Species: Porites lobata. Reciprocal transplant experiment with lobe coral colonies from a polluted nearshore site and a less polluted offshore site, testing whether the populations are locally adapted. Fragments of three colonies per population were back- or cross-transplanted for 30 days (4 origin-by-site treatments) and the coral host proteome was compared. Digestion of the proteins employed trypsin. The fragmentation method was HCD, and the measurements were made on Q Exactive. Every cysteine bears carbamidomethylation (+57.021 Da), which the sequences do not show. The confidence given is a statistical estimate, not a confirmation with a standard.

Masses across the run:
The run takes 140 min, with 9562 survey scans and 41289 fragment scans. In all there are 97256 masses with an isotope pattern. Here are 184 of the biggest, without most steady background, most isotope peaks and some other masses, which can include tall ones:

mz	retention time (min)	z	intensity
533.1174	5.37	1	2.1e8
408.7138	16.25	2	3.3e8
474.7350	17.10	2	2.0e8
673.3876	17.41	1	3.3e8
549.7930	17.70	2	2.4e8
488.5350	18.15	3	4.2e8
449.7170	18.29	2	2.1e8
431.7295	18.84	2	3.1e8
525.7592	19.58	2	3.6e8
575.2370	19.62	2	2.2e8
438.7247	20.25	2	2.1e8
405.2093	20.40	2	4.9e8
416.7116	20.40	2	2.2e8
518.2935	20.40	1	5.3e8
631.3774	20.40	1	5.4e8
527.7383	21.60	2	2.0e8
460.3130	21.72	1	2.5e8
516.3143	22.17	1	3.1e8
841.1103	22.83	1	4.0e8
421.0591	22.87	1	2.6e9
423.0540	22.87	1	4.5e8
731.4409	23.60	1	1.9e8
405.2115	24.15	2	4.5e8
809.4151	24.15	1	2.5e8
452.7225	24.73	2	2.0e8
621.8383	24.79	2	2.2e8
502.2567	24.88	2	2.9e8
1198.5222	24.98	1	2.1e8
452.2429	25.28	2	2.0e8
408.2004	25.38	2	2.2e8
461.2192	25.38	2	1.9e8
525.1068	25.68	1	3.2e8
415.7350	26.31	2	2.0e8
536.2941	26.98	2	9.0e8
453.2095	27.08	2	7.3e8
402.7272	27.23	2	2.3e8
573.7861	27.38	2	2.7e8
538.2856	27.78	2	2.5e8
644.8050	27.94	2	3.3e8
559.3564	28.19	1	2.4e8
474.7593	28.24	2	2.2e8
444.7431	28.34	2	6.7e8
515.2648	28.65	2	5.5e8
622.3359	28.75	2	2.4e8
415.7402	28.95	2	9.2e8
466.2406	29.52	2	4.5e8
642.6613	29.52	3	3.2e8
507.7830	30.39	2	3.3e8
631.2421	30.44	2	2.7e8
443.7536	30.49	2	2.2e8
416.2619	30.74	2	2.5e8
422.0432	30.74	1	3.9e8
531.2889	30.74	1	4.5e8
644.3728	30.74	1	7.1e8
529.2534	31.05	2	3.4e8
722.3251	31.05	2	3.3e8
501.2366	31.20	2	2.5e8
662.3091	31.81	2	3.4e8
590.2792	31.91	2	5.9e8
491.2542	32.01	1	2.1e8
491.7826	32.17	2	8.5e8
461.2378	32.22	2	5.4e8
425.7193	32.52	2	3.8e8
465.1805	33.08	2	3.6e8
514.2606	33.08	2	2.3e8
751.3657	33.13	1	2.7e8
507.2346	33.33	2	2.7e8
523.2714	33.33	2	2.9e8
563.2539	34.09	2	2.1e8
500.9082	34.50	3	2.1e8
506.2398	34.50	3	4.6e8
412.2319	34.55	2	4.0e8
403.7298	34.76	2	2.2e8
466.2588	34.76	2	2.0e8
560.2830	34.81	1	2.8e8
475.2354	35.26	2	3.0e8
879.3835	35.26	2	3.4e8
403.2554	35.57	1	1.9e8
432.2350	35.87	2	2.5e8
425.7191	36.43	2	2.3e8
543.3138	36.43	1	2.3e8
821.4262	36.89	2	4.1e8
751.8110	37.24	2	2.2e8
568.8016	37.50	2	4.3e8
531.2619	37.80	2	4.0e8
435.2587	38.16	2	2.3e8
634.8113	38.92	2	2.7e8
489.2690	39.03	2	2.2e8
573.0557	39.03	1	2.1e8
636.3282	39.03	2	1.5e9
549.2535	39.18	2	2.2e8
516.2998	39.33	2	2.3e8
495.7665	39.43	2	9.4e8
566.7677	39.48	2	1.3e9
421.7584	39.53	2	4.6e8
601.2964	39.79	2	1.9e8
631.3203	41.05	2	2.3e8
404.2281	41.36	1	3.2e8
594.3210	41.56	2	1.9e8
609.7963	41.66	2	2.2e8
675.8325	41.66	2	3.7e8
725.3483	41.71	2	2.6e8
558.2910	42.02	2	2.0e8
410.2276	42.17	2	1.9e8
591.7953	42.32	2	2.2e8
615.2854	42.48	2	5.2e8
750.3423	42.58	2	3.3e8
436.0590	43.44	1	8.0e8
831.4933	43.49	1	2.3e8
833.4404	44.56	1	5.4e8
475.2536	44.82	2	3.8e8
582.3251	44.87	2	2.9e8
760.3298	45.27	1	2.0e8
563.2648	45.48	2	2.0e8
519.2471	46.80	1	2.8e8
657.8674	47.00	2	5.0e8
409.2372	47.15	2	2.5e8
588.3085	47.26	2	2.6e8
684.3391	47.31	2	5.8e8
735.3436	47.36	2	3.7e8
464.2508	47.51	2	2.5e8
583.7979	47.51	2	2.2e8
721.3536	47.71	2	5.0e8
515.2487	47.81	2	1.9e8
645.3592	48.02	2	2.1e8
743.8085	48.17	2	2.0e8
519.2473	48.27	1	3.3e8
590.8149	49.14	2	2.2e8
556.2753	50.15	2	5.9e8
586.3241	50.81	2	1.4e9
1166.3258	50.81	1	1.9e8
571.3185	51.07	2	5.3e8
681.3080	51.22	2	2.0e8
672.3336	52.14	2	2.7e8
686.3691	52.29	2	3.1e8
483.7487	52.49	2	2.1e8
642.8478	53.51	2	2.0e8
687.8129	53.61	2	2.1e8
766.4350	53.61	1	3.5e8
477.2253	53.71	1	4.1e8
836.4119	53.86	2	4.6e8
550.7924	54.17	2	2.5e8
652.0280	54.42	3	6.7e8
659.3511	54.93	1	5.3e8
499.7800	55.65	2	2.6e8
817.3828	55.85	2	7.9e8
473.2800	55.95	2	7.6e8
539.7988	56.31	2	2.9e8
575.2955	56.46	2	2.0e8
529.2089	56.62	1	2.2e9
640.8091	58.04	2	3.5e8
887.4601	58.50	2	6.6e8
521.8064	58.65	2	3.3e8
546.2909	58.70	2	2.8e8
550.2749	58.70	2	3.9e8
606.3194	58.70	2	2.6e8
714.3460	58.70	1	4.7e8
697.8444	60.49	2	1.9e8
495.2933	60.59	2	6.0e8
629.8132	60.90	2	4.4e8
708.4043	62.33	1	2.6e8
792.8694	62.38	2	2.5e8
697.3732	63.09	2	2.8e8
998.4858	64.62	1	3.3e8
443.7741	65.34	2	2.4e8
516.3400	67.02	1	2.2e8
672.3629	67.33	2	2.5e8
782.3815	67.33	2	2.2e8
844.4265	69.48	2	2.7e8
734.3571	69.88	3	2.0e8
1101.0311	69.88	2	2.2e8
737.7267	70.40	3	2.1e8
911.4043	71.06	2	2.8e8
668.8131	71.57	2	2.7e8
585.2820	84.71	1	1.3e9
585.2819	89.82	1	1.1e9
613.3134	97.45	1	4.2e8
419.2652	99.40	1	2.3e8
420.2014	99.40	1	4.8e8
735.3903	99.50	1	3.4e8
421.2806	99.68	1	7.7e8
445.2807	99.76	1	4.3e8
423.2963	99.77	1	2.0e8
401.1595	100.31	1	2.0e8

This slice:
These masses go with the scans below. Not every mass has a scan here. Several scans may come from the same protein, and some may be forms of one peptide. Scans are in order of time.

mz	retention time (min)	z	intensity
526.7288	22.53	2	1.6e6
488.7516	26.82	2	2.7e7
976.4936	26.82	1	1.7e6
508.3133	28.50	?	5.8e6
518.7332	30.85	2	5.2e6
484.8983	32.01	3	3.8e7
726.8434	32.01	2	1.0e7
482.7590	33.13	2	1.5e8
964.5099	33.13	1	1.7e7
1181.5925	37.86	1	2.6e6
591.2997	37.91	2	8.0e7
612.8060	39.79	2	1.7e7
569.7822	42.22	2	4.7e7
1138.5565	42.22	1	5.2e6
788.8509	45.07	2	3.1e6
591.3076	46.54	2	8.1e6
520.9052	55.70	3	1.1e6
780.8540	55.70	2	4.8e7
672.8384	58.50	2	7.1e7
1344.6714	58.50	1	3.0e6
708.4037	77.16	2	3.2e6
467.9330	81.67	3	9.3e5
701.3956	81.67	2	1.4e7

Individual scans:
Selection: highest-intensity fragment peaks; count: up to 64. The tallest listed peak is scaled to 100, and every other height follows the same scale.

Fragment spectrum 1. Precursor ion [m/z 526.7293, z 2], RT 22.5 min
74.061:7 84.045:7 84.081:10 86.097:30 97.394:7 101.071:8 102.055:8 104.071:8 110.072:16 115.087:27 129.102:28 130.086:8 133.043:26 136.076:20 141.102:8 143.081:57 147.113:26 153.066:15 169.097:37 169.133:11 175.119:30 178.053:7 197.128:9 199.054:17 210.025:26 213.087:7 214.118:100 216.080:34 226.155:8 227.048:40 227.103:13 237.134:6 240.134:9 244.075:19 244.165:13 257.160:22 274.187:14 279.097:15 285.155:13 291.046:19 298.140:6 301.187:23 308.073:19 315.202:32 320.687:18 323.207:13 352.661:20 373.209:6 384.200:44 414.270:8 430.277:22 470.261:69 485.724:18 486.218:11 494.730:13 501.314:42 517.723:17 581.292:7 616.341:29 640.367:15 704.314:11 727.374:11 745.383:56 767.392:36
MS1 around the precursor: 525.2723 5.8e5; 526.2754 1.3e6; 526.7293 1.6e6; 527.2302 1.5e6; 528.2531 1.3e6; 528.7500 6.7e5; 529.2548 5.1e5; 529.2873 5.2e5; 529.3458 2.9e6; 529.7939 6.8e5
Identified fragments: 175.119 y1, 274.187 y2, 430.277 y4, 501.314 y5, 616.341 y6, 745.383 y7, 308.073 b2, 257.160 y2-NH3, 727.374 y7-H2O, 244.075 b2-CH4SO, 133.043 a1, 494.730 p-CH4SO++, 517.723 p-H2O++, 84.045 immonium E-H2O, 102.055 immonium E
Interpretation: CM(+15.99)EDAGVVR
How sure: very high
Other contenders: n/a
From: Uncharacterized protein (PLOB_00016283, A0ABN8MU05)

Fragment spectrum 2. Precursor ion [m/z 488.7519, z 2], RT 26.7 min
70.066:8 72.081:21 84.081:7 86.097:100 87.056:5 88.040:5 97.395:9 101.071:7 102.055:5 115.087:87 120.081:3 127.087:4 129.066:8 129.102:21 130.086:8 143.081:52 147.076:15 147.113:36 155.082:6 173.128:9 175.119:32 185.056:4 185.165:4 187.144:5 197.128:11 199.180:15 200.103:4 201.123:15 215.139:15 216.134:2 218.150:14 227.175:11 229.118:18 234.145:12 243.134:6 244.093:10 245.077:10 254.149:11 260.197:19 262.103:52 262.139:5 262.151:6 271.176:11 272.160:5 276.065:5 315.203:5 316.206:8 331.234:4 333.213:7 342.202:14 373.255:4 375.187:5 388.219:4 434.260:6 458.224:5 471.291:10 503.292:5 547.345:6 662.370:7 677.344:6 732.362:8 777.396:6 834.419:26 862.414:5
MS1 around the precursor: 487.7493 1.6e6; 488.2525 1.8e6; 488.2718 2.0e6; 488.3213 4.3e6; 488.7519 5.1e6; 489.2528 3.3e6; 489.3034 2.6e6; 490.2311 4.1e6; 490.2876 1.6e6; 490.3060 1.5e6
Identified fragments: 147.113 y1, 234.145 y2, 333.213 y3, 434.260 y4, 547.345 y5, 662.370 y6, 777.396 y7, 834.419 y8, 143.081 b2, 200.103 b3, 129.102 y1-H2O, 130.086 y1-NH3, 216.134 y2-H2O, 315.203 y3-H2O, 115.087 a2, 101.071 AG-CO internal, 129.066 AG internal, 173.128 TV-CO internal, 187.144 LT-CO internal, 197.128 LT-H2O internal, 201.123 TV internal, 215.139 LT internal, 229.118 DL internal, 244.093 AGD internal, 72.081 immonium V, 84.081 immonium K-NH3, 86.097 immonium L/I, 88.040 immonium D
Interpretation: AAGDDLTVSK
How sure: very high
Other contenders: n/a
From: Uncharacterized protein (PLOB_00016283, A0ABN8MU05)

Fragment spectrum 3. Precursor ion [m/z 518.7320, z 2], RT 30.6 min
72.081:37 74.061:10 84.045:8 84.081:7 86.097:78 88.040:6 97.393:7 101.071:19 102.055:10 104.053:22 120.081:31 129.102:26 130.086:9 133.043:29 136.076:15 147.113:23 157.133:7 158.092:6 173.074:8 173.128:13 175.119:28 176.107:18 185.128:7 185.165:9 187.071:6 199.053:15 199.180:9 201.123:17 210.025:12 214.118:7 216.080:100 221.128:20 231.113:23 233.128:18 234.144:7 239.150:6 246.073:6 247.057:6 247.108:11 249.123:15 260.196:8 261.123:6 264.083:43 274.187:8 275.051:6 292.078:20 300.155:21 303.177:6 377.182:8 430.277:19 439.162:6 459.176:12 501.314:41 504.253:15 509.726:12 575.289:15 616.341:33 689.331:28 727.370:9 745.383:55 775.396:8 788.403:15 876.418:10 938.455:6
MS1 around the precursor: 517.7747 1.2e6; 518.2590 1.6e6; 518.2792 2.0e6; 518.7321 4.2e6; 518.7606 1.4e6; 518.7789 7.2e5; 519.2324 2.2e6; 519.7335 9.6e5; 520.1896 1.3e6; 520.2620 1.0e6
Compared with scan 1, the neutral mass is about 15.99 Da lighter. Shared peaks include scan 1's y1, y2, y4, y5, y6 and y7. Moved by the same mass: that scan's b2 to 292.078.
Identified fragments: 175.119 y1, 274.187 y2, 430.277 y4, 501.314 y5, 616.341 y6, 745.383 y7, 876.418 y8, 292.078 b2, 158.092 y1-NH3, 727.370 y7-H2O, 133.043 a1, 264.083 a2, 509.726 p-H2O++, 72.081 immonium V, 84.045 immonium E-H2O, 88.040 immonium D, 102.055 immonium E, 104.053 immonium M
Interpretation: CMEDAGVVR
How sure: very high
Other contenders: n/a
From: Uncharacterized protein (PLOB_00016283, A0ABN8MU05)

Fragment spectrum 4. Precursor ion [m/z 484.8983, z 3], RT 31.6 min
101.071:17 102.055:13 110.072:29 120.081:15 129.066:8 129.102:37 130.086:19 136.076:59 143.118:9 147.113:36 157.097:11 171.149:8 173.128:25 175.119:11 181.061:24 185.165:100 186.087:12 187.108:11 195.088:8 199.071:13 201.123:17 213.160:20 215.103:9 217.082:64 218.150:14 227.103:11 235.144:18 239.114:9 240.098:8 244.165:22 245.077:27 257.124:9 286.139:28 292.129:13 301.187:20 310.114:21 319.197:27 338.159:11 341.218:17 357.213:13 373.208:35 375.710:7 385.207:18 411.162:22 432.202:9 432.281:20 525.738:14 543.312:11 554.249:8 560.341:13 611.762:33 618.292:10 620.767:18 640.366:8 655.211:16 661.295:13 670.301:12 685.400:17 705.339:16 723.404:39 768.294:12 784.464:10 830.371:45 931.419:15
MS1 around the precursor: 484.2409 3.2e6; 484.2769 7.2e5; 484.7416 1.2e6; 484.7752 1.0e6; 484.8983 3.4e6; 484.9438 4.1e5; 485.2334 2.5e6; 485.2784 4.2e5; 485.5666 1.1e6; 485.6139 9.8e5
Identified fragments: 147.113 y1, 373.208 y3, 187.108 y3++, 618.292 y5, 830.371 y7, 931.419 y8, 620.767 y11++, 670.301 y12++, 213.160 b2, 385.207 b4, 129.102 y1-H2O, 130.086 y1-NH3, 525.738 y9-H2O++, 554.249 y10-H2O++, 611.762 y11-H2O++, 661.295 y12-H2O++, 185.165 a2, 357.213 a4, 310.114 DGH internal, 411.162 DGHT internal, 102.055 immonium E, 110.072 immonium H
Interpretation: LVDGHTPDMNPEK
How sure: very high
Other contenders: n/a
From: Arginine kinase (PLOB_00011078, A0ABN8QZ33)

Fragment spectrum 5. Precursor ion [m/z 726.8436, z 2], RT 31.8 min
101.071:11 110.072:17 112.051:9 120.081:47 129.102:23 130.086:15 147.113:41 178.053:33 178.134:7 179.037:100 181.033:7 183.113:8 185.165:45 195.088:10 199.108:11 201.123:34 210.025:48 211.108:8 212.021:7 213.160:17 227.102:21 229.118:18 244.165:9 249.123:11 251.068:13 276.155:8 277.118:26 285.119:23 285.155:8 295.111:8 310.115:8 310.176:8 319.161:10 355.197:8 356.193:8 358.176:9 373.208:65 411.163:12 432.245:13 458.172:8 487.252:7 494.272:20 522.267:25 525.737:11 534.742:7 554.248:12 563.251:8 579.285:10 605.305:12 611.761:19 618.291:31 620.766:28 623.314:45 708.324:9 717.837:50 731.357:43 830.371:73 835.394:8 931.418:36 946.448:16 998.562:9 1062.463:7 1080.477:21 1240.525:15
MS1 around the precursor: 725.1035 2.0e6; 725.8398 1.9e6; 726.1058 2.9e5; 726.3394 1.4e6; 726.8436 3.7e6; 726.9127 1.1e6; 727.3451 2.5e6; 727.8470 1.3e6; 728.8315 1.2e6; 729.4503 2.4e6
Same neutral mass as scan 4, in a different charge state and at about the same time. Recurring here: that scan's b2, y1, y3, y5, y7, y8 and y11++.
Identified fragments: 147.113 y1, 276.155 y2, 373.208 y3, 487.252 y4, 618.291 y5, 830.371 y7, 931.418 y8, 534.742 y9++, 563.251 y10++, 1240.525 y11, 620.766 y11++, 213.160 b2, 522.267 b5, 623.314 b6, 835.394 b8, 1080.477 b10, 129.102 y1-H2O, 130.086 y1-NH3, 355.197 y3-H2O, 525.737 y9-H2O++, 554.248 y10-H2O++, 611.761 y11-H2O++, 310.176 b3-H2O, 605.305 b6-H2O, 1062.463 b10-H2O, 185.165 a2, 494.272 a5, 717.837 p-H2O++, 195.088 GH internal, 199.108 TP internal, 227.102 PE internal, 310.115 DGH internal, 411.163 DGHT internal, 458.172 PDMN internal, 110.072 immonium H
Interpretation: LVDGHTPDMNPEK
How sure: very high
Other contenders: n/a
From: Arginine kinase (PLOB_00011078, A0ABN8QZ33)

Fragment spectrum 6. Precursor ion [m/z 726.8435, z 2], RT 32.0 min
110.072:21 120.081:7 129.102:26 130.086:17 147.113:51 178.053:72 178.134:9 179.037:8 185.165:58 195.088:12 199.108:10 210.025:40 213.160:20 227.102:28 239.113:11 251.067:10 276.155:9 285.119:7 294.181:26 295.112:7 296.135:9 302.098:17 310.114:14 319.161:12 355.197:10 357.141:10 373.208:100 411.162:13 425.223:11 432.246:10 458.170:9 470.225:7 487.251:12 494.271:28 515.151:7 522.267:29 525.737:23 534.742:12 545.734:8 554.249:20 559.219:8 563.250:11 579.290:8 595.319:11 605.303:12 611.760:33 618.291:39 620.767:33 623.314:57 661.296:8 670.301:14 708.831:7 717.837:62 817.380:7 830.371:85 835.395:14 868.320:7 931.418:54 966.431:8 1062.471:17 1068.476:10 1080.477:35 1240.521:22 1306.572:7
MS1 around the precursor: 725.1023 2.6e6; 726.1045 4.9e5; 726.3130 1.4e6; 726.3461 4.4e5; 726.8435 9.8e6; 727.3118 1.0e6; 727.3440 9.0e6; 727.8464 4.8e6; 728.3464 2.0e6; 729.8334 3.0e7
Same precursor as scan 5 and at about the same time. Recurring here: that scan's y4, y5, y7, y8, y9++, y10++, y11 and y11++.
Identified fragments: 147.113 y1, 276.155 y2, 373.208 y3, 487.251 y4, 618.291 y5, 830.371 y7, 931.418 y8, 1068.476 y9, 534.742 y9++, 563.250 y10++, 1240.521 y11, 620.767 y11++, 670.301 y12++, 213.160 b2, 522.267 b5, 623.314 b6, 835.395 b8, 966.431 b9, 1080.477 b10, 1306.572 b12, 129.102 y1-H2O, 130.086 y1-NH3, 355.197 y3-H2O, 470.225 y4-NH3, 525.737 y9-H2O++, 554.249 y10-H2O++, 611.760 y11-H2O++, 661.296 y12-H2O++, 605.303 b6-H2O, 817.380 b8-H2O, 1062.471 b10-H2O, 185.165 a2, 494.271 a5, 595.319 a6, 717.837 p-H2O++, 195.088 GH internal, 199.108 TP internal, 227.102 PE internal, 239.113 HT internal, 296.135 GHT internal, 310.114 DGH internal, 411.162 DGHT internal, 458.170 PDMN internal, 110.072 immonium H
Interpretation: LVDGHTPDMNPEK
How sure: very high
Other contenders: n/a
From: Arginine kinase (PLOB_00011078, A0ABN8QZ33)

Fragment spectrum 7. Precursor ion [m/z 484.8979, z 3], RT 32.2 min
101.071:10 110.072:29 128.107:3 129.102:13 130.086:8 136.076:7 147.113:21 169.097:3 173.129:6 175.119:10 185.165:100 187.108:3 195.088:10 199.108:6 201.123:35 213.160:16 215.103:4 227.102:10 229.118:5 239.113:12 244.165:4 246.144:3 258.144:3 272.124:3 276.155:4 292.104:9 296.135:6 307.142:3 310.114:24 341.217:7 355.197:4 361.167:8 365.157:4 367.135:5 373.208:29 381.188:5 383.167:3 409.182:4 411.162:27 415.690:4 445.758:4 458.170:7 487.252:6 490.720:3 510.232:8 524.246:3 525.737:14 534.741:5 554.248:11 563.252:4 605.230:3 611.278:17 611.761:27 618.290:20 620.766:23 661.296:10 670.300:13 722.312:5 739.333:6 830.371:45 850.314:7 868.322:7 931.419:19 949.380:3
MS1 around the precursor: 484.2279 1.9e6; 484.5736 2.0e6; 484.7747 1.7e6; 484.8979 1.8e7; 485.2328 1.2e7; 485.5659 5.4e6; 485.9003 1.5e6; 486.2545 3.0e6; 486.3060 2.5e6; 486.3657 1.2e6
The same neutral mass as scan 6, in a different charge state and at about the same time. Recurring here: that scan's y4, y5, y7, y8, y9++, y10++, y11++ and y12++.
Identified fragments: 147.113 y1, 276.155 y2, 373.208 y3, 187.108 y3++, 487.252 y4, 618.290 y5, 830.371 y7, 415.690 y7++, 931.419 y8, 534.741 y9++, 563.252 y10++, 620.766 y11++, 670.300 y12++, 213.160 b2, 129.102 y1-H2O, 130.086 y1-NH3, 258.144 y2-H2O, 355.197 y3-H2O, 525.737 y9-H2O++, 554.248 y10-H2O++, 611.761 y11-H2O++, 661.296 y12-H2O++, 185.165 a2, 195.088 GH internal, 199.108 TP internal, 215.103 VD internal, 227.102 PE internal, 239.113 HT internal, 272.124 VDG internal, 296.135 GHT internal, 310.114 DGH internal, 409.182 VDGH internal, 411.162 DGHT internal, 458.170 PDMN internal, 110.072 immonium H
Interpretation: LVDGHTPDMNPEK
How sure: very high
Other contenders: n/a
From: Arginine kinase (PLOB_00011078, A0ABN8QZ33)

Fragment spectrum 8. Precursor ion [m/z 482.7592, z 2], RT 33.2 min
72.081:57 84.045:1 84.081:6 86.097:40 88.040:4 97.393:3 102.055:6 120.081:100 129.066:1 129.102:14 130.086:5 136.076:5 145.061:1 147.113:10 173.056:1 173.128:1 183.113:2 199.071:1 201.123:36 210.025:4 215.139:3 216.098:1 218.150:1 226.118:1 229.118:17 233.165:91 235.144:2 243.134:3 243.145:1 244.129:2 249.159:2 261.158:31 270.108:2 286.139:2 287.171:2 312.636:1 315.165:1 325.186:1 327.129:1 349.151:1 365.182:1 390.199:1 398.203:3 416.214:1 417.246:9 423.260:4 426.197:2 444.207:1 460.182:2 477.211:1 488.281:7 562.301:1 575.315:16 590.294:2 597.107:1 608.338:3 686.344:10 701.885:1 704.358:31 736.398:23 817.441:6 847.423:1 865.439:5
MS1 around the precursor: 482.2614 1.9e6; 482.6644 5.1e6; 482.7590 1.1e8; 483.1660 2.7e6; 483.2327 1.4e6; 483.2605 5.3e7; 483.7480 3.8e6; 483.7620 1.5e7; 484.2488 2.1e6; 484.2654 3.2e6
Identified fragments: 147.113 y1, 417.246 y4, 488.281 y5, 575.315 y6, 817.441 y8, 261.158 b2, 390.199 b3, 704.358 b7, 129.102 y1-H2O, 130.086 y1-NH3, 244.129 y2-NH3, 243.145 b2-H2O, 686.344 b7-H2O, 233.165 a2, 129.066 AG internal, 215.139 LE-CO internal, 216.098 SAG internal, 243.134 LE internal, 315.165 SAGV internal, 72.081 immonium V, 84.045 immonium E-H2O, 84.081 immonium K-NH3, 86.097 immonium L/I, 102.055 immonium E, 120.081 immonium F
Interpretation: FLESAGVNK
How sure: very high
Other contenders: n/a
From: Arginine kinase (PLOB_00011078, A0ABN8QZ33)

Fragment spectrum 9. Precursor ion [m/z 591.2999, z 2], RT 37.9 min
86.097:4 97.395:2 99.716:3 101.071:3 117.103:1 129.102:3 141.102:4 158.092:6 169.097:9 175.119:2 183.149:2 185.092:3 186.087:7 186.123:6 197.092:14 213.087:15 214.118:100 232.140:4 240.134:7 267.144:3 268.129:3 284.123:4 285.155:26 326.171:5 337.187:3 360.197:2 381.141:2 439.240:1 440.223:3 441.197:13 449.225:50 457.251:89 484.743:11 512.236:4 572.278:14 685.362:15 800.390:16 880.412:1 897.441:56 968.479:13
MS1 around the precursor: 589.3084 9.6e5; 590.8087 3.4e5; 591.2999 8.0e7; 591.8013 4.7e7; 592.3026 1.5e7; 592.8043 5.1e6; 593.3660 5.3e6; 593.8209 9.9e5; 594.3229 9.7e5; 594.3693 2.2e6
Identified fragments: 175.119 y1, 232.140 y2, 360.197 y3, 457.251 y4, 572.278 y5, 685.362 y6, 800.390 y7, 897.441 y8, 449.225 y8++, 968.479 y9, 484.743 y9++, 214.118 b2, 285.155 b3, 158.092 y1-NH3, 439.240 y4-H2O, 440.223 y4-NH3, 880.412 y8-NH3, 197.092 b2-NH3, 267.144 b3-H2O, 268.129 b3-NH3, 186.123 a2, 141.102 AP-CO internal, 169.097 AP internal, 185.092 PD-CO internal, 186.087 NA internal, 213.087 PD internal, 284.123 APD internal, 326.171 PDL internal, 441.197 PDLD internal, 86.097 immonium L/I, 101.071 immonium Q
Interpretation: VNAPDLDPQGR
How sure: very high
Other contenders: n/a
From: Arginine kinase (PLOB_00011078, A0ABN8QZ33)

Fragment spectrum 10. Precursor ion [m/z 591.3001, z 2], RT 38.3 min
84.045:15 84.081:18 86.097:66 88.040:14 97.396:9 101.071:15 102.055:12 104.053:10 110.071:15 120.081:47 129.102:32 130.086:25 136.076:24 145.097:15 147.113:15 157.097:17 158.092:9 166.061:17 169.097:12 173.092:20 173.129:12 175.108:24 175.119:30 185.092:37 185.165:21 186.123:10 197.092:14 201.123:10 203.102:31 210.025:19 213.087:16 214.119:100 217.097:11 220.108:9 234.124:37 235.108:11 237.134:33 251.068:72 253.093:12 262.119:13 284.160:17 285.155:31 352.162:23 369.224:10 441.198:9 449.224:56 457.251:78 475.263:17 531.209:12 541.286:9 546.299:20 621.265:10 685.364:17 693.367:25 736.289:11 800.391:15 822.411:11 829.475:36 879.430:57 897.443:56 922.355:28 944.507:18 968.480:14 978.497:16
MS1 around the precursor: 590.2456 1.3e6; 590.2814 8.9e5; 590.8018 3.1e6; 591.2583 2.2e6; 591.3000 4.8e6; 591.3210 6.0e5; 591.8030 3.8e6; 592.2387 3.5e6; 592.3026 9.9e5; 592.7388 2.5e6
The same precursor as scan 9 and at about the same time. Recurring here: scan 9's b3, y1, y4, y6, y7, y8, y8++ and y9.
Identified fragments: 175.119 y1, 457.251 y4, 685.364 y6, 800.391 y7, 897.443 y8, 449.224 y8++, 968.480 y9, 214.119 b2, 285.155 b3, 158.092 y1-NH3, 879.430 y8-H2O, 197.092 b2-NH3, 186.123 a2, 441.198 PDLD internal, 84.045 immonium Q-NH3, 86.097 immonium L/I, 88.040 immonium D, 101.071 immonium Q
Interpretation: VNAPDLDPQGR
How sure: very high
Other contenders: n/a
From: Arginine kinase (PLOB_00011078, A0ABN8QZ33)

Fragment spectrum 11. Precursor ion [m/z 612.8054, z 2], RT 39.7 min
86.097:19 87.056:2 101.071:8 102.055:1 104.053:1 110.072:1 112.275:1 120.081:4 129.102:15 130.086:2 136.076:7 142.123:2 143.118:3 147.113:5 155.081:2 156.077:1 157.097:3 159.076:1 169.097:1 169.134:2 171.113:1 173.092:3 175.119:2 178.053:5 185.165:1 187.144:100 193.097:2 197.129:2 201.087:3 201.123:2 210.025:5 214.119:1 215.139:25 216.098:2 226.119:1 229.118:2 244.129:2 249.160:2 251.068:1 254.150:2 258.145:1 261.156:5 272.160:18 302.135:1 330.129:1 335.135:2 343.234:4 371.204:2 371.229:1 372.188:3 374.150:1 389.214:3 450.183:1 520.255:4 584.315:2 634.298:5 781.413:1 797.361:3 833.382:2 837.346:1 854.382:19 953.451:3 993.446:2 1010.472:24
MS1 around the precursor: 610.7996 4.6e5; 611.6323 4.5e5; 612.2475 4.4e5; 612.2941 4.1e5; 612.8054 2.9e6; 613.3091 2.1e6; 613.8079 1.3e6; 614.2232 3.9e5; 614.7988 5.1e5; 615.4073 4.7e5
Identified fragments: 147.113 y1, 261.156 y2, 389.214 y3, 520.255 y4, 634.298 y5, 797.361 y6, 854.382 y7, 953.451 y8, 1010.472 y9, 215.139 b2, 272.160 b3, 371.229 b4, 129.102 y1-H2O, 130.086 y1-NH3, 244.129 y2-NH3, 371.204 y3-H2O, 372.188 y3-NH3, 993.446 y9-NH3, 197.129 b2-H2O, 254.150 b3-H2O, 187.144 a2, 343.234 a4, 143.118 IG-CO internal, 157.097 GV internal, 171.113 IG internal, 214.119 GVG internal, 335.135 GYN internal, 374.150 NMQ internal, 86.097 immonium L/I, 87.056 immonium N, 101.071 immonium Q, 104.053 immonium M, 136.076 immonium Y
Interpretation: TIGVGYNMQNK
How sure: very high
Other contenders: n/a
From: Uncharacterized protein (PLOB_00016283, A0ABN8MU05)

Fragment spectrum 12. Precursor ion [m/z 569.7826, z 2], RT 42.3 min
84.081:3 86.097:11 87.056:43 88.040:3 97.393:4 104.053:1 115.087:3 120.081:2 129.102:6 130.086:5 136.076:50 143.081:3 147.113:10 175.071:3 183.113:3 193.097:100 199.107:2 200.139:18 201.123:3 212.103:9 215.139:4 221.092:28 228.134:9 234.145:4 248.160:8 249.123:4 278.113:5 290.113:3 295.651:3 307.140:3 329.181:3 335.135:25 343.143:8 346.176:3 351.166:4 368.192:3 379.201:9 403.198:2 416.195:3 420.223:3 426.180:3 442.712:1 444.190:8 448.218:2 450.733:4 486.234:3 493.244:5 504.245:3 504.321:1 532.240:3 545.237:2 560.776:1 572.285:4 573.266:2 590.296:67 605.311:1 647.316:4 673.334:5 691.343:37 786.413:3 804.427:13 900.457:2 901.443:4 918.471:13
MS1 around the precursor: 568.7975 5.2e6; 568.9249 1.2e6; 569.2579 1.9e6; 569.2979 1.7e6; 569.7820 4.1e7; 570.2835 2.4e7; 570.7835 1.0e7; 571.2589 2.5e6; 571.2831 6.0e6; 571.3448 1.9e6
Identified fragments: 147.113 y1, 248.160 y2, 379.201 y3, 493.244 y4, 590.296 y5, 295.651 y5++, 691.343 y6, 346.176 y6++, 804.427 y7, 918.471 y8, 221.092 b2, 335.135 b3, 448.218 b4, 129.102 y1-H2O, 130.086 y1-NH3, 572.285 y5-H2O, 573.266 y5-NH3, 673.334 y6-H2O, 786.413 y7-H2O, 900.457 y8-H2O, 901.443 y8-NH3, 450.733 y8-H2O++, 532.240 b5-NH3, 193.097 a2, 307.140 a3, 420.223 a4, 560.776 p-H2O++, 199.107 TP internal, 200.139 NL-CO internal, 212.103 PN internal, 215.139 LT internal, 228.134 NL internal, 278.113 YN internal, 329.181 NLT internal, 343.143 PNM internal, 444.190 TPNM internal, 84.081 immonium K-NH3, 86.097 immonium L/I, 87.056 immonium N, 104.053 immonium M, 136.076 immonium Y
Interpretation: GYNLTPNMTK
How sure: very high
Other contenders: n/a
From: Arginine kinase (PLOB_00011078, A0ABN8QZ33)

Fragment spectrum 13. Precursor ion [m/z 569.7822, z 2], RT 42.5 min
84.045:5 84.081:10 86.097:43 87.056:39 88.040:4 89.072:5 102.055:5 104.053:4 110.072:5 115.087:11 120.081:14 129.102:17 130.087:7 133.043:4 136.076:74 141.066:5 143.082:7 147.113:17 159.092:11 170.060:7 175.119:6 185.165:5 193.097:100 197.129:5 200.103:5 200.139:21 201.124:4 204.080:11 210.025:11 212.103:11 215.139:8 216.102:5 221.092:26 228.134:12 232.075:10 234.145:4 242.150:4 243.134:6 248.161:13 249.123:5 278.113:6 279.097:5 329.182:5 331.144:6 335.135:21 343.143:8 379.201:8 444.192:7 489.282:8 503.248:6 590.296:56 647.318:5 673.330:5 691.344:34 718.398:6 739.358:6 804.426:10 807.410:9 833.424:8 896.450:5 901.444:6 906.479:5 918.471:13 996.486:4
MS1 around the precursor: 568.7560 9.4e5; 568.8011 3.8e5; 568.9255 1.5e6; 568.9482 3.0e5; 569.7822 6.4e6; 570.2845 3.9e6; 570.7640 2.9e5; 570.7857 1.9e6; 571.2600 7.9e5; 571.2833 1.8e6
The same precursor as scan 12 and at about the same time. Shared peaks include scan 12's b3, y1, y2, y3, y5, y6, y7 and y8.
Identified fragments: 147.113 y1, 248.161 y2, 379.201 y3, 590.296 y5, 691.344 y6, 804.426 y7, 918.471 y8, 221.092 b2, 335.135 b3, 129.102 y1-H2O, 130.087 y1-NH3, 673.330 y6-H2O, 901.444 y8-NH3, 193.097 a2, 197.129 LT-H2O internal, 200.139 NL-CO internal, 212.103 PN internal, 215.139 LT internal, 228.134 NL internal, 278.113 YN internal, 329.182 NLT internal, 343.143 PNM internal, 444.192 TPNM internal, 84.081 immonium K-NH3, 86.097 immonium L/I, 87.056 immonium N, 104.053 immonium M, 136.076 immonium Y
Interpretation: GYNLTPNMTK
How sure: very high
Other contenders: n/a
From: Arginine kinase (PLOB_00011078, A0ABN8QZ33)

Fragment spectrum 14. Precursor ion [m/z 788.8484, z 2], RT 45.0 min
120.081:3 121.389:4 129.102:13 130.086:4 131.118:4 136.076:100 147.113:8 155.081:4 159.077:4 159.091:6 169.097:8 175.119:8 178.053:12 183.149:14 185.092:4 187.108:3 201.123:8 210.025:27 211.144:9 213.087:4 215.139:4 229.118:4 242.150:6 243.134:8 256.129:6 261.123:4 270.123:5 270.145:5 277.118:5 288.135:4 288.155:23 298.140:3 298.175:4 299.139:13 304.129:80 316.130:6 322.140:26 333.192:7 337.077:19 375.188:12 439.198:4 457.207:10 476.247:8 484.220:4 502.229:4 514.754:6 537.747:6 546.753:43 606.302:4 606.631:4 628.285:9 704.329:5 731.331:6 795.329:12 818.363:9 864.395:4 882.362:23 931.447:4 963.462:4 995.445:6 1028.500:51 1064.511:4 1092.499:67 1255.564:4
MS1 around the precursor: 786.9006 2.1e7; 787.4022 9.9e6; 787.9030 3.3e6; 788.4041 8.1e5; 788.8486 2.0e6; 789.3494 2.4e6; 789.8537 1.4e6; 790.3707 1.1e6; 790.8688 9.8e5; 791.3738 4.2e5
Identified fragments: 175.119 y1, 476.247 y4, 795.329 y7, 882.362 y8, 995.445 y9, 1092.499 y10, 546.753 y10++, 1255.564 y11, 628.285 y11++, 159.077 b2, 322.140 b3, 731.331 y7-CH4SO, 818.363 y8-CH4SO, 931.447 y9-CH4SO, 1028.500 y10-CH4SO, 514.754 y10-CH4SO++, 537.747 y10-H2O++, 304.129 b3-H2O, 183.149 PL-CO internal, 201.123 LS internal, 211.144 PL internal, 261.123 YP internal, 298.175 PLS internal, 502.229 PLSGM(+15.99) internal, 136.076 immonium Y
Interpretation: GTYYPLSGM(+15.99)DEATR
How sure: very high
Other contenders: n/a
From: Arginine kinase (PLOB_00011078, A0ABN8QZ33)

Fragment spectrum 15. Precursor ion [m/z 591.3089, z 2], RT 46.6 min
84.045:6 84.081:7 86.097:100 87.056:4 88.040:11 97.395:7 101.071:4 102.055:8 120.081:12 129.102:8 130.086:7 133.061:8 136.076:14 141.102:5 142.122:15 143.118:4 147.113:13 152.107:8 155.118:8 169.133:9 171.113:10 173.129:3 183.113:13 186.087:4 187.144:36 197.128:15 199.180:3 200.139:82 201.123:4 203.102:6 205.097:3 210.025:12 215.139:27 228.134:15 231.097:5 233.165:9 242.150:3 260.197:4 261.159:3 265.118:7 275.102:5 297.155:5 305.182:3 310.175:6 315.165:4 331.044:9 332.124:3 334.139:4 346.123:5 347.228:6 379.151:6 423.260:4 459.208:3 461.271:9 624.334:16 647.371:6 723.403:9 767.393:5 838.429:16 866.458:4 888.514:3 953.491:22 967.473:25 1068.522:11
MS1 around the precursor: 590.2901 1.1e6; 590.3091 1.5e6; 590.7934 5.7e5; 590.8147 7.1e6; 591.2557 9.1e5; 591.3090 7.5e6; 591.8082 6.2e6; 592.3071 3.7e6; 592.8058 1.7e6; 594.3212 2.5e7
Identified fragments: 147.113 y1, 260.197 y2, 347.228 y3, 461.271 y4, 624.334 y5, 723.403 y6, 838.429 y7, 967.473 y8, 1068.522 y9, 215.139 b2, 459.208 b4, 129.102 y1-H2O, 130.086 y1-NH3, 197.128 b2-H2O, 187.144 a2, 173.129 SL-CO internal, 183.113 SL-H2O internal, 201.123 SL internal, 203.102 TE-CO internal, 231.097 TE internal, 297.155 NSL-H2O internal, 315.165 NSL internal, 346.123 TED internal, 84.045 immonium E-H2O, 84.081 immonium K-NH3, 86.097 immonium L/I, 87.056 immonium N, 88.040 immonium D, 102.055 immonium E, 136.076 immonium Y
Interpretation: LTEDVYNSLK
How sure: very high
Other contenders: n/a
From: Arginine kinase (PLOB_00011078, A0ABN8QZ33)

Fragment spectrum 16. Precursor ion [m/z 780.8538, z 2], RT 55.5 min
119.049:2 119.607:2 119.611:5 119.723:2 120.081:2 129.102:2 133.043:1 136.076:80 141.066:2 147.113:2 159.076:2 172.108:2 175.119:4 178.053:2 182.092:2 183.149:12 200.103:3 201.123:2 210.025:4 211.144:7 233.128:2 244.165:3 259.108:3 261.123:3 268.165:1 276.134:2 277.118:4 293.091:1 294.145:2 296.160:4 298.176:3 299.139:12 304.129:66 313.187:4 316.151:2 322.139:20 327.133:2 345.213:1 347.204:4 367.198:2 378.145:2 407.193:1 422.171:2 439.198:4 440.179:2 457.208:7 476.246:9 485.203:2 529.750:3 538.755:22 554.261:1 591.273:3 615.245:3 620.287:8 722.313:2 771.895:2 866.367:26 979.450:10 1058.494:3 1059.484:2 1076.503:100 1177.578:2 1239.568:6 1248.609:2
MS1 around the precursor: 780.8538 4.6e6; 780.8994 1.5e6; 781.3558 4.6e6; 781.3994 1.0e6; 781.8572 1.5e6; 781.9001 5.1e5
Compared with scan 14, the neutral mass is about 15.99 Da lighter. The peaks in common include scan 14's b2, b3, y1 and y4. Moved by the same mass, divided by the ion's charge: that scan's y8 to 866.367, y9 to 979.450, y10 to 1076.503, y10++ to 538.755, y11 to 1239.568.
Identified fragments: 175.119 y1, 347.204 y3, 476.246 y4, 591.273 y5, 722.313 y6, 866.367 y8, 979.450 y9, 1076.503 y10, 538.755 y10++, 1239.568 y11, 620.287 y11++, 159.076 b2, 322.139 b3, 485.203 b4, 1058.494 y10-H2O, 1059.484 y10-NH3, 529.750 y10-H2O++, 141.066 b2-H2O, 304.129 b3-H2O, 294.145 a3, 457.208 a4, 183.149 PL-CO internal, 201.123 LS internal, 211.144 PL internal, 233.128 YP-CO internal, 261.123 YP internal, 298.176 PLS internal, 299.139 YY-CO internal, 327.133 YY internal, 136.076 immonium Y
Interpretation: GTYYPLSGMDEATR
How sure: very high
Other contenders: n/a
From: Arginine kinase (PLOB_00011078, A0ABN8QZ33)

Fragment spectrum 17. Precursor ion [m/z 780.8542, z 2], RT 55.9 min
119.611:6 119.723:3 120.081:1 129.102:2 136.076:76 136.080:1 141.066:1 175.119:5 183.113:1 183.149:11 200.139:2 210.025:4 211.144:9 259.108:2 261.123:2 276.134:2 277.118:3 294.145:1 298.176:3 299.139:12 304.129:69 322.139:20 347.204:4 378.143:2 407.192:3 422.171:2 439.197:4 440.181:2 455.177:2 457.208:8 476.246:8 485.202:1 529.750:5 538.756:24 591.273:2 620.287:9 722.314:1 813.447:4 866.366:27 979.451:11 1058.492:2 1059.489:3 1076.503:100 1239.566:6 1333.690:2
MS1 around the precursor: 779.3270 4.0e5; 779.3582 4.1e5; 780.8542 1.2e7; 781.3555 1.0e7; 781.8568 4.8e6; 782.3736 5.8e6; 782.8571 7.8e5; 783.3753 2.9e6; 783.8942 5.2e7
Same precursor as scan 16 and at about the same time. The peaks in common include scan 16's y5, y6, y8, y9, y10, y10++, y11 and y11++.
Identified fragments: 175.119 y1, 347.204 y3, 476.246 y4, 591.273 y5, 722.314 y6, 866.366 y8, 979.451 y9, 1076.503 y10, 538.756 y10++, 1239.566 y11, 620.287 y11++, 322.139 b3, 485.202 b4, 1058.492 y10-H2O, 529.750 y10-H2O++, 141.066 b2-H2O, 304.129 b3-H2O, 294.145 a3, 457.208 a4, 183.149 PL-CO internal, 211.144 PL internal, 261.123 YP internal, 298.176 PLS internal, 136.076 immonium Y
Interpretation: GTYYPLSGMDEATR
How sure: very high
Other contenders: n/a
From: Arginine kinase (PLOB_00011078, A0ABN8QZ33)

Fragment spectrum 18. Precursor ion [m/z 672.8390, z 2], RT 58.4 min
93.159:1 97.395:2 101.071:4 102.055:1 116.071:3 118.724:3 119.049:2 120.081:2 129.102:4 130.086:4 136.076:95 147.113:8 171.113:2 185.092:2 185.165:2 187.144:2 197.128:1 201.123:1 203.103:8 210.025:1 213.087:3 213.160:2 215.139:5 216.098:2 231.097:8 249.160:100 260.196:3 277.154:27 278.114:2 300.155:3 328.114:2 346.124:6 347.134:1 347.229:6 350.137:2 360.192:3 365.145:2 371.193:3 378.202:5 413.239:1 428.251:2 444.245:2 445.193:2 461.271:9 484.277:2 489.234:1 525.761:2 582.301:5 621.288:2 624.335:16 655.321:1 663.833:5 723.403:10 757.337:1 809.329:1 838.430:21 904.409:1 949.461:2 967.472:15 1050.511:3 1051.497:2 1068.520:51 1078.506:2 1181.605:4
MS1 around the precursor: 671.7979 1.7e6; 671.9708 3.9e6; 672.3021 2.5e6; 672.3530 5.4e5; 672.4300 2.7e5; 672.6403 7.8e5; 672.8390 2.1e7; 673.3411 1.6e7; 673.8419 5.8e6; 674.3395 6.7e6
Against scan 15, this peptide measures about 163.06 Da heavier. Shared peaks include that scan's y2, y3, y4, y5, y6, y7, y8 and y9. Shifted by that mass: scan 15's b2 to 378.202 (b3 here).
Identified fragments: 147.113 y1, 260.196 y2, 347.229 y3, 461.271 y4, 624.335 y5, 723.403 y6, 838.430 y7, 967.472 y8, 1068.520 y9, 1181.605 y10, 277.154 b2, 378.202 b3, 129.102 y1-H2O, 130.086 y1-NH3, 444.245 y4-NH3, 949.461 y8-H2O, 1050.511 y9-H2O, 1051.497 y9-NH3, 525.761 y9-H2O++, 582.301 y10-H2O++, 360.192 b3-H2O, 489.234 b4-H2O, 249.160 a2, 663.833 p-H2O++, 187.144 LT-CO internal, 197.128 LT-H2O internal, 201.123 SL internal, 203.103 TE-CO internal, 213.087 TE-H2O internal, 215.139 LT internal, 231.097 TE internal, 278.114 YN internal, 328.114 TED-H2O internal, 346.124 TED internal, 347.134 YNS-H2O internal, 365.145 YNS internal, 445.193 TEDV internal, 102.055 immonium E, 136.076 immonium Y
Interpretation: YLTEDVYNSLK
How sure: very high
Other contenders: n/a
From: Arginine kinase (PLOB_00011078, A0ABN8QZ33)

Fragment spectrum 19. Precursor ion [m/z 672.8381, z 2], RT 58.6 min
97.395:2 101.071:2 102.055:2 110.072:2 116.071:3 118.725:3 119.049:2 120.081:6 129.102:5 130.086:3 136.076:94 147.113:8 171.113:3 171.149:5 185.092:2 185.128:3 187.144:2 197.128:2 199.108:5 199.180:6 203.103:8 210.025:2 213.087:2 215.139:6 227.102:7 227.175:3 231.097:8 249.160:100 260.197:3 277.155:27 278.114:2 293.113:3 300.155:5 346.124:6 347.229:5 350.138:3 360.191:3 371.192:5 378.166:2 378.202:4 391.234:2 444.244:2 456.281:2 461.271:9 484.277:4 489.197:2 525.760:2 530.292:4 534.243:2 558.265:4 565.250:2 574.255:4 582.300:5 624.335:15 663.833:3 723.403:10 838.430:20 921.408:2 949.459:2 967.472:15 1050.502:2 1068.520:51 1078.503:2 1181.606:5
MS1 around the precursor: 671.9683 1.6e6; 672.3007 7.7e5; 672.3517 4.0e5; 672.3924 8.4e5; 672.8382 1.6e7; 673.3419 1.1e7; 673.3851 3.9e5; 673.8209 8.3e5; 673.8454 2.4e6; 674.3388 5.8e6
The same precursor as scan 18 and at about the same time. Shared peaks include scan 18's y3, y4, y5, y6, y7, y8, y9 and y10.
Identified fragments: 147.113 y1, 260.197 y2, 347.229 y3, 461.271 y4, 624.335 y5, 723.403 y6, 838.430 y7, 967.472 y8, 1068.520 y9, 1181.606 y10, 277.155 b2, 378.202 b3, 129.102 y1-H2O, 130.086 y1-NH3, 444.244 y4-NH3, 949.459 y8-H2O, 1050.502 y9-H2O, 525.760 y9-H2O++, 582.300 y10-H2O++, 360.191 b3-H2O, 249.160 a2, 663.833 p-H2O++, 187.144 LT-CO internal, 197.128 LT-H2O internal, 203.103 TE-CO internal, 213.087 TE-H2O internal, 215.139 LT internal, 231.097 TE internal, 278.114 YN internal, 346.124 TED internal, 378.166 DVY internal, 102.055 immonium E, 136.076 immonium Y
Interpretation: YLTEDVYNSLK
How sure: very high
Other contenders: n/a
From: Arginine kinase (PLOB_00011078, A0ABN8QZ33)

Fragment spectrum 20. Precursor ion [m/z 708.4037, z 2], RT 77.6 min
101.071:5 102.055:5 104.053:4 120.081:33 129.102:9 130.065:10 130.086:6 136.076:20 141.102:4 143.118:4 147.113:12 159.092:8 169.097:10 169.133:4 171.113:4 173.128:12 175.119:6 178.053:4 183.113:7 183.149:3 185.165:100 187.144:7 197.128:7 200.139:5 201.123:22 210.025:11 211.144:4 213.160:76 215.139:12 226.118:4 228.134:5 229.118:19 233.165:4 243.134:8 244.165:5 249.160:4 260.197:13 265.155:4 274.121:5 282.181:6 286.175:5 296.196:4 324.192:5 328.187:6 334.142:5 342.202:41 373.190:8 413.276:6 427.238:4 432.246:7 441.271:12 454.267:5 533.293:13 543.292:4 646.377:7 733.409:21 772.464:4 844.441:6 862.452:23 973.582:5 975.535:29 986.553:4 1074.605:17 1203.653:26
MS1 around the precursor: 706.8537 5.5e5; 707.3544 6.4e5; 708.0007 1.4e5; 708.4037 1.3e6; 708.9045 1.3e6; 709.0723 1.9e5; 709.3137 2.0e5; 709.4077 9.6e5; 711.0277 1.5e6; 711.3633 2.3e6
Identified fragments: no assignments
Interpretation: unidentified

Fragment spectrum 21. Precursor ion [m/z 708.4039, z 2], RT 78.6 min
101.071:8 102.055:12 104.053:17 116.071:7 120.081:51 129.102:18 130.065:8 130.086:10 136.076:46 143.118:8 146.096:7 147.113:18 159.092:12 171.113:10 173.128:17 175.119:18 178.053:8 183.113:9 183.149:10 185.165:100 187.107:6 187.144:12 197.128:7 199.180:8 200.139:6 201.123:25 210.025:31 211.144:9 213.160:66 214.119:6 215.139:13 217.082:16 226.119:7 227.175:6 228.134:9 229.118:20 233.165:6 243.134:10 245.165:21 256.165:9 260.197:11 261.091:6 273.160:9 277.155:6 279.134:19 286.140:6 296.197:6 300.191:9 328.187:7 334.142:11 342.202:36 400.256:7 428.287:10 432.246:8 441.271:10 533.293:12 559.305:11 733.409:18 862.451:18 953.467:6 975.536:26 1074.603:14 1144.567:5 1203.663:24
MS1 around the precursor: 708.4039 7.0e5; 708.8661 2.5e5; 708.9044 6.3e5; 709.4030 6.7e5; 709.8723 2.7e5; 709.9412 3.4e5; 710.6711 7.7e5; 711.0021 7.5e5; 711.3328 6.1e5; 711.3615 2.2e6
Identified fragments: no assignments
Interpretation: unknown

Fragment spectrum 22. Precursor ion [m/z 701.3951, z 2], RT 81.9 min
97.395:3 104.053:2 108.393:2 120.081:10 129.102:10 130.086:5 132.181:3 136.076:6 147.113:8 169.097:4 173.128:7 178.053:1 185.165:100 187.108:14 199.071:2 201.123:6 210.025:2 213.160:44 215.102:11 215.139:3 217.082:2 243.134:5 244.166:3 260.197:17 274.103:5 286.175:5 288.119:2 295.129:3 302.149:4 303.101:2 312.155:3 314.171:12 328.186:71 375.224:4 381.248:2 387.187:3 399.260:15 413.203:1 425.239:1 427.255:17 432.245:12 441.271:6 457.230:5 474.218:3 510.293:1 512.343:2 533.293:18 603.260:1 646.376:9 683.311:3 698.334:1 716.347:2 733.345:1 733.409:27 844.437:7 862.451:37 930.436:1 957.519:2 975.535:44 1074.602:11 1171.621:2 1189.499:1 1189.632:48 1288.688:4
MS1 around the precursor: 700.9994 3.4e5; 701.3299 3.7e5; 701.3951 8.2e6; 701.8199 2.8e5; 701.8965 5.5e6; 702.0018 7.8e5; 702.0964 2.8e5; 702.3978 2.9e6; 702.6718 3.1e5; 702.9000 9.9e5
Identified fragments: 147.113 y1, 260.197 y2, 375.224 y3, 432.245 y4, 533.293 y5, 646.376 y6, 733.409 y7, 862.451 y8, 975.535 y9, 1074.602 y10, 1189.632 y11, 1288.688 y12, 213.160 b2, 328.186 b3, 427.255 b4, 129.102 y1-H2O, 130.086 y1-NH3, 844.437 y8-H2O, 957.519 y9-H2O, 1171.621 y11-H2O, 185.165 a2, 399.260 a4, 173.128 SL-CO internal, 187.108 VD-CO internal, 199.071 ES-H2O internal, 201.123 SL internal, 215.102 VD internal, 215.139 LT internal, 217.082 ES internal, 243.134 LE internal, 274.103 TGD internal, 314.171 VDV internal, 387.187 LTGD internal, 457.230 DVLE internal
Interpretation: IVDVLESLTGDLK
How sure: very high
Other contenders: n/a
From: Arginine kinase (PLOB_00011078, A0ABN8QZ33)

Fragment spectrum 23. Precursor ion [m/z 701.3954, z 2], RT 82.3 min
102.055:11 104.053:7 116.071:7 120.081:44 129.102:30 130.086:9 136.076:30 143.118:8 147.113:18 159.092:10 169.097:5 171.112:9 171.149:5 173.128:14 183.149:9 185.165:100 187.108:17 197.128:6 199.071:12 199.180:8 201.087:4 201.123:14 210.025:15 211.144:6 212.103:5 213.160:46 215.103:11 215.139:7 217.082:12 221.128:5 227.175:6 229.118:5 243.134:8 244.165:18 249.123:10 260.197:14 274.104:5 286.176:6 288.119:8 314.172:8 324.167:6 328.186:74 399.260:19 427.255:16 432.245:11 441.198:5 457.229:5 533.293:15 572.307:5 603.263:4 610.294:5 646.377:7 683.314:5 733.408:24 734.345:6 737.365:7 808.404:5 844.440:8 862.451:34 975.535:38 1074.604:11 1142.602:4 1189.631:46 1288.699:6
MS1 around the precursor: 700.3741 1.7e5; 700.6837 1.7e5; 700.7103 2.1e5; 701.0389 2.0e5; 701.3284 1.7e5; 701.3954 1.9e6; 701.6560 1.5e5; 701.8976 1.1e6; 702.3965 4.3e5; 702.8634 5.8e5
Same precursor as scan 22 and at about the same time. Recurring here: that scan's y5, y6, y7, y8, y9, y10, y11 and y12.
Identified fragments: 147.113 y1, 260.197 y2, 432.245 y4, 533.293 y5, 646.377 y6, 733.408 y7, 862.451 y8, 975.535 y9, 1074.604 y10, 1189.631 y11, 1288.699 y12, 213.160 b2, 328.186 b3, 427.255 b4, 1142.602 b11, 129.102 y1-H2O, 130.086 y1-NH3, 844.440 y8-H2O, 185.165 a2, 399.260 a4, 173.128 SL-CO internal, 187.108 VD-CO internal, 197.128 LT-H2O internal, 199.071 ES-H2O internal, 201.123 SL internal, 215.103 VD internal, 215.139 LT internal, 217.082 ES internal, 229.118 DL internal, 243.134 LE internal, 274.104 TGD internal, 314.172 VDV internal, 457.229 DVLE internal, 102.055 immonium E
Interpretation: IVDVLESLTGDLK
How sure: very high
Other contenders: n/a
From: Arginine kinase (PLOB_00011078, A0ABN8QZ33)

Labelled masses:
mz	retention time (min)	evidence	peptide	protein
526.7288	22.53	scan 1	CM(+15.99)EDAGVVR	Uncharacterized protein (A0ABN8MU05)
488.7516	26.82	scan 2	AAGDDLTVSK	Uncharacterized protein (A0ABN8MU05)
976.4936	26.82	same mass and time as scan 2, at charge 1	AAGDDLTVSK	Uncharacterized protein (A0ABN8MU05)
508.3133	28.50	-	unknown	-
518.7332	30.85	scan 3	CMEDAGVVR	Uncharacterized protein (A0ABN8MU05)
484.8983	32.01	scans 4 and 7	LVDGHTPDMNPEK	Arginine kinase (A0ABN8QZ33)
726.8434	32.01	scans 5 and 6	LVDGHTPDMNPEK	Arginine kinase (A0ABN8QZ33)
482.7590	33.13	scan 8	FLESAGVNK	Arginine kinase (A0ABN8QZ33)
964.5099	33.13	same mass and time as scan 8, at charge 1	FLESAGVNK	Arginine kinase (A0ABN8QZ33)
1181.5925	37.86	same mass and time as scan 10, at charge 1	VNAPDLDPQGR	Arginine kinase (A0ABN8QZ33)
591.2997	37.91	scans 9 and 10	VNAPDLDPQGR	Arginine kinase (A0ABN8QZ33)
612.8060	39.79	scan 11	TIGVGYNMQNK	Uncharacterized protein (A0ABN8MU05)
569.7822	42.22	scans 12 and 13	GYNLTPNMTK	Arginine kinase (A0ABN8QZ33)
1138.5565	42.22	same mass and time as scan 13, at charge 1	GYNLTPNMTK	Arginine kinase (A0ABN8QZ33)
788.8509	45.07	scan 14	GTYYPLSGM(+15.99)DEATR	Arginine kinase (A0ABN8QZ33)
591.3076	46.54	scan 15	LTEDVYNSLK	Arginine kinase (A0ABN8QZ33)
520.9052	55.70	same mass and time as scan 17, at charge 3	GTYYPLSGMDEATR	Arginine kinase (A0ABN8QZ33)
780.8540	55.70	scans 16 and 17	GTYYPLSGMDEATR	Arginine kinase (A0ABN8QZ33)
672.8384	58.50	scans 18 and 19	YLTEDVYNSLK	Arginine kinase (A0ABN8QZ33)
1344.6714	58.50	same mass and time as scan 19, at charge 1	YLTEDVYNSLK	Arginine kinase (A0ABN8QZ33)
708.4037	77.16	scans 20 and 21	unknown	-
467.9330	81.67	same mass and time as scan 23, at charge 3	IVDVLESLTGDLK	Arginine kinase (A0ABN8QZ33)
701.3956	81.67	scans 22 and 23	IVDVLESLTGDLK	Arginine kinase (A0ABN8QZ33)

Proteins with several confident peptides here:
- Scans 1, 2, 3 and 11: 3 peptides of Uncharacterized protein (PLOB_00016283, A0ABN8MU05). These scans cover residues 51-61, 164-173 and 183-191 of its 304 residues.
- Scans 4, 5, 6, 7, 8, 9, 10, 12, 13, 14, 15, 16, 17, 18, 19, 22 and 23: 8 peptides of Arginine kinase (PLOB_00011078, A0ABN8QZ33). These scans cover residues 72-82, 137-160, 175-184, 194-220 and 236-244 of its 757 residues.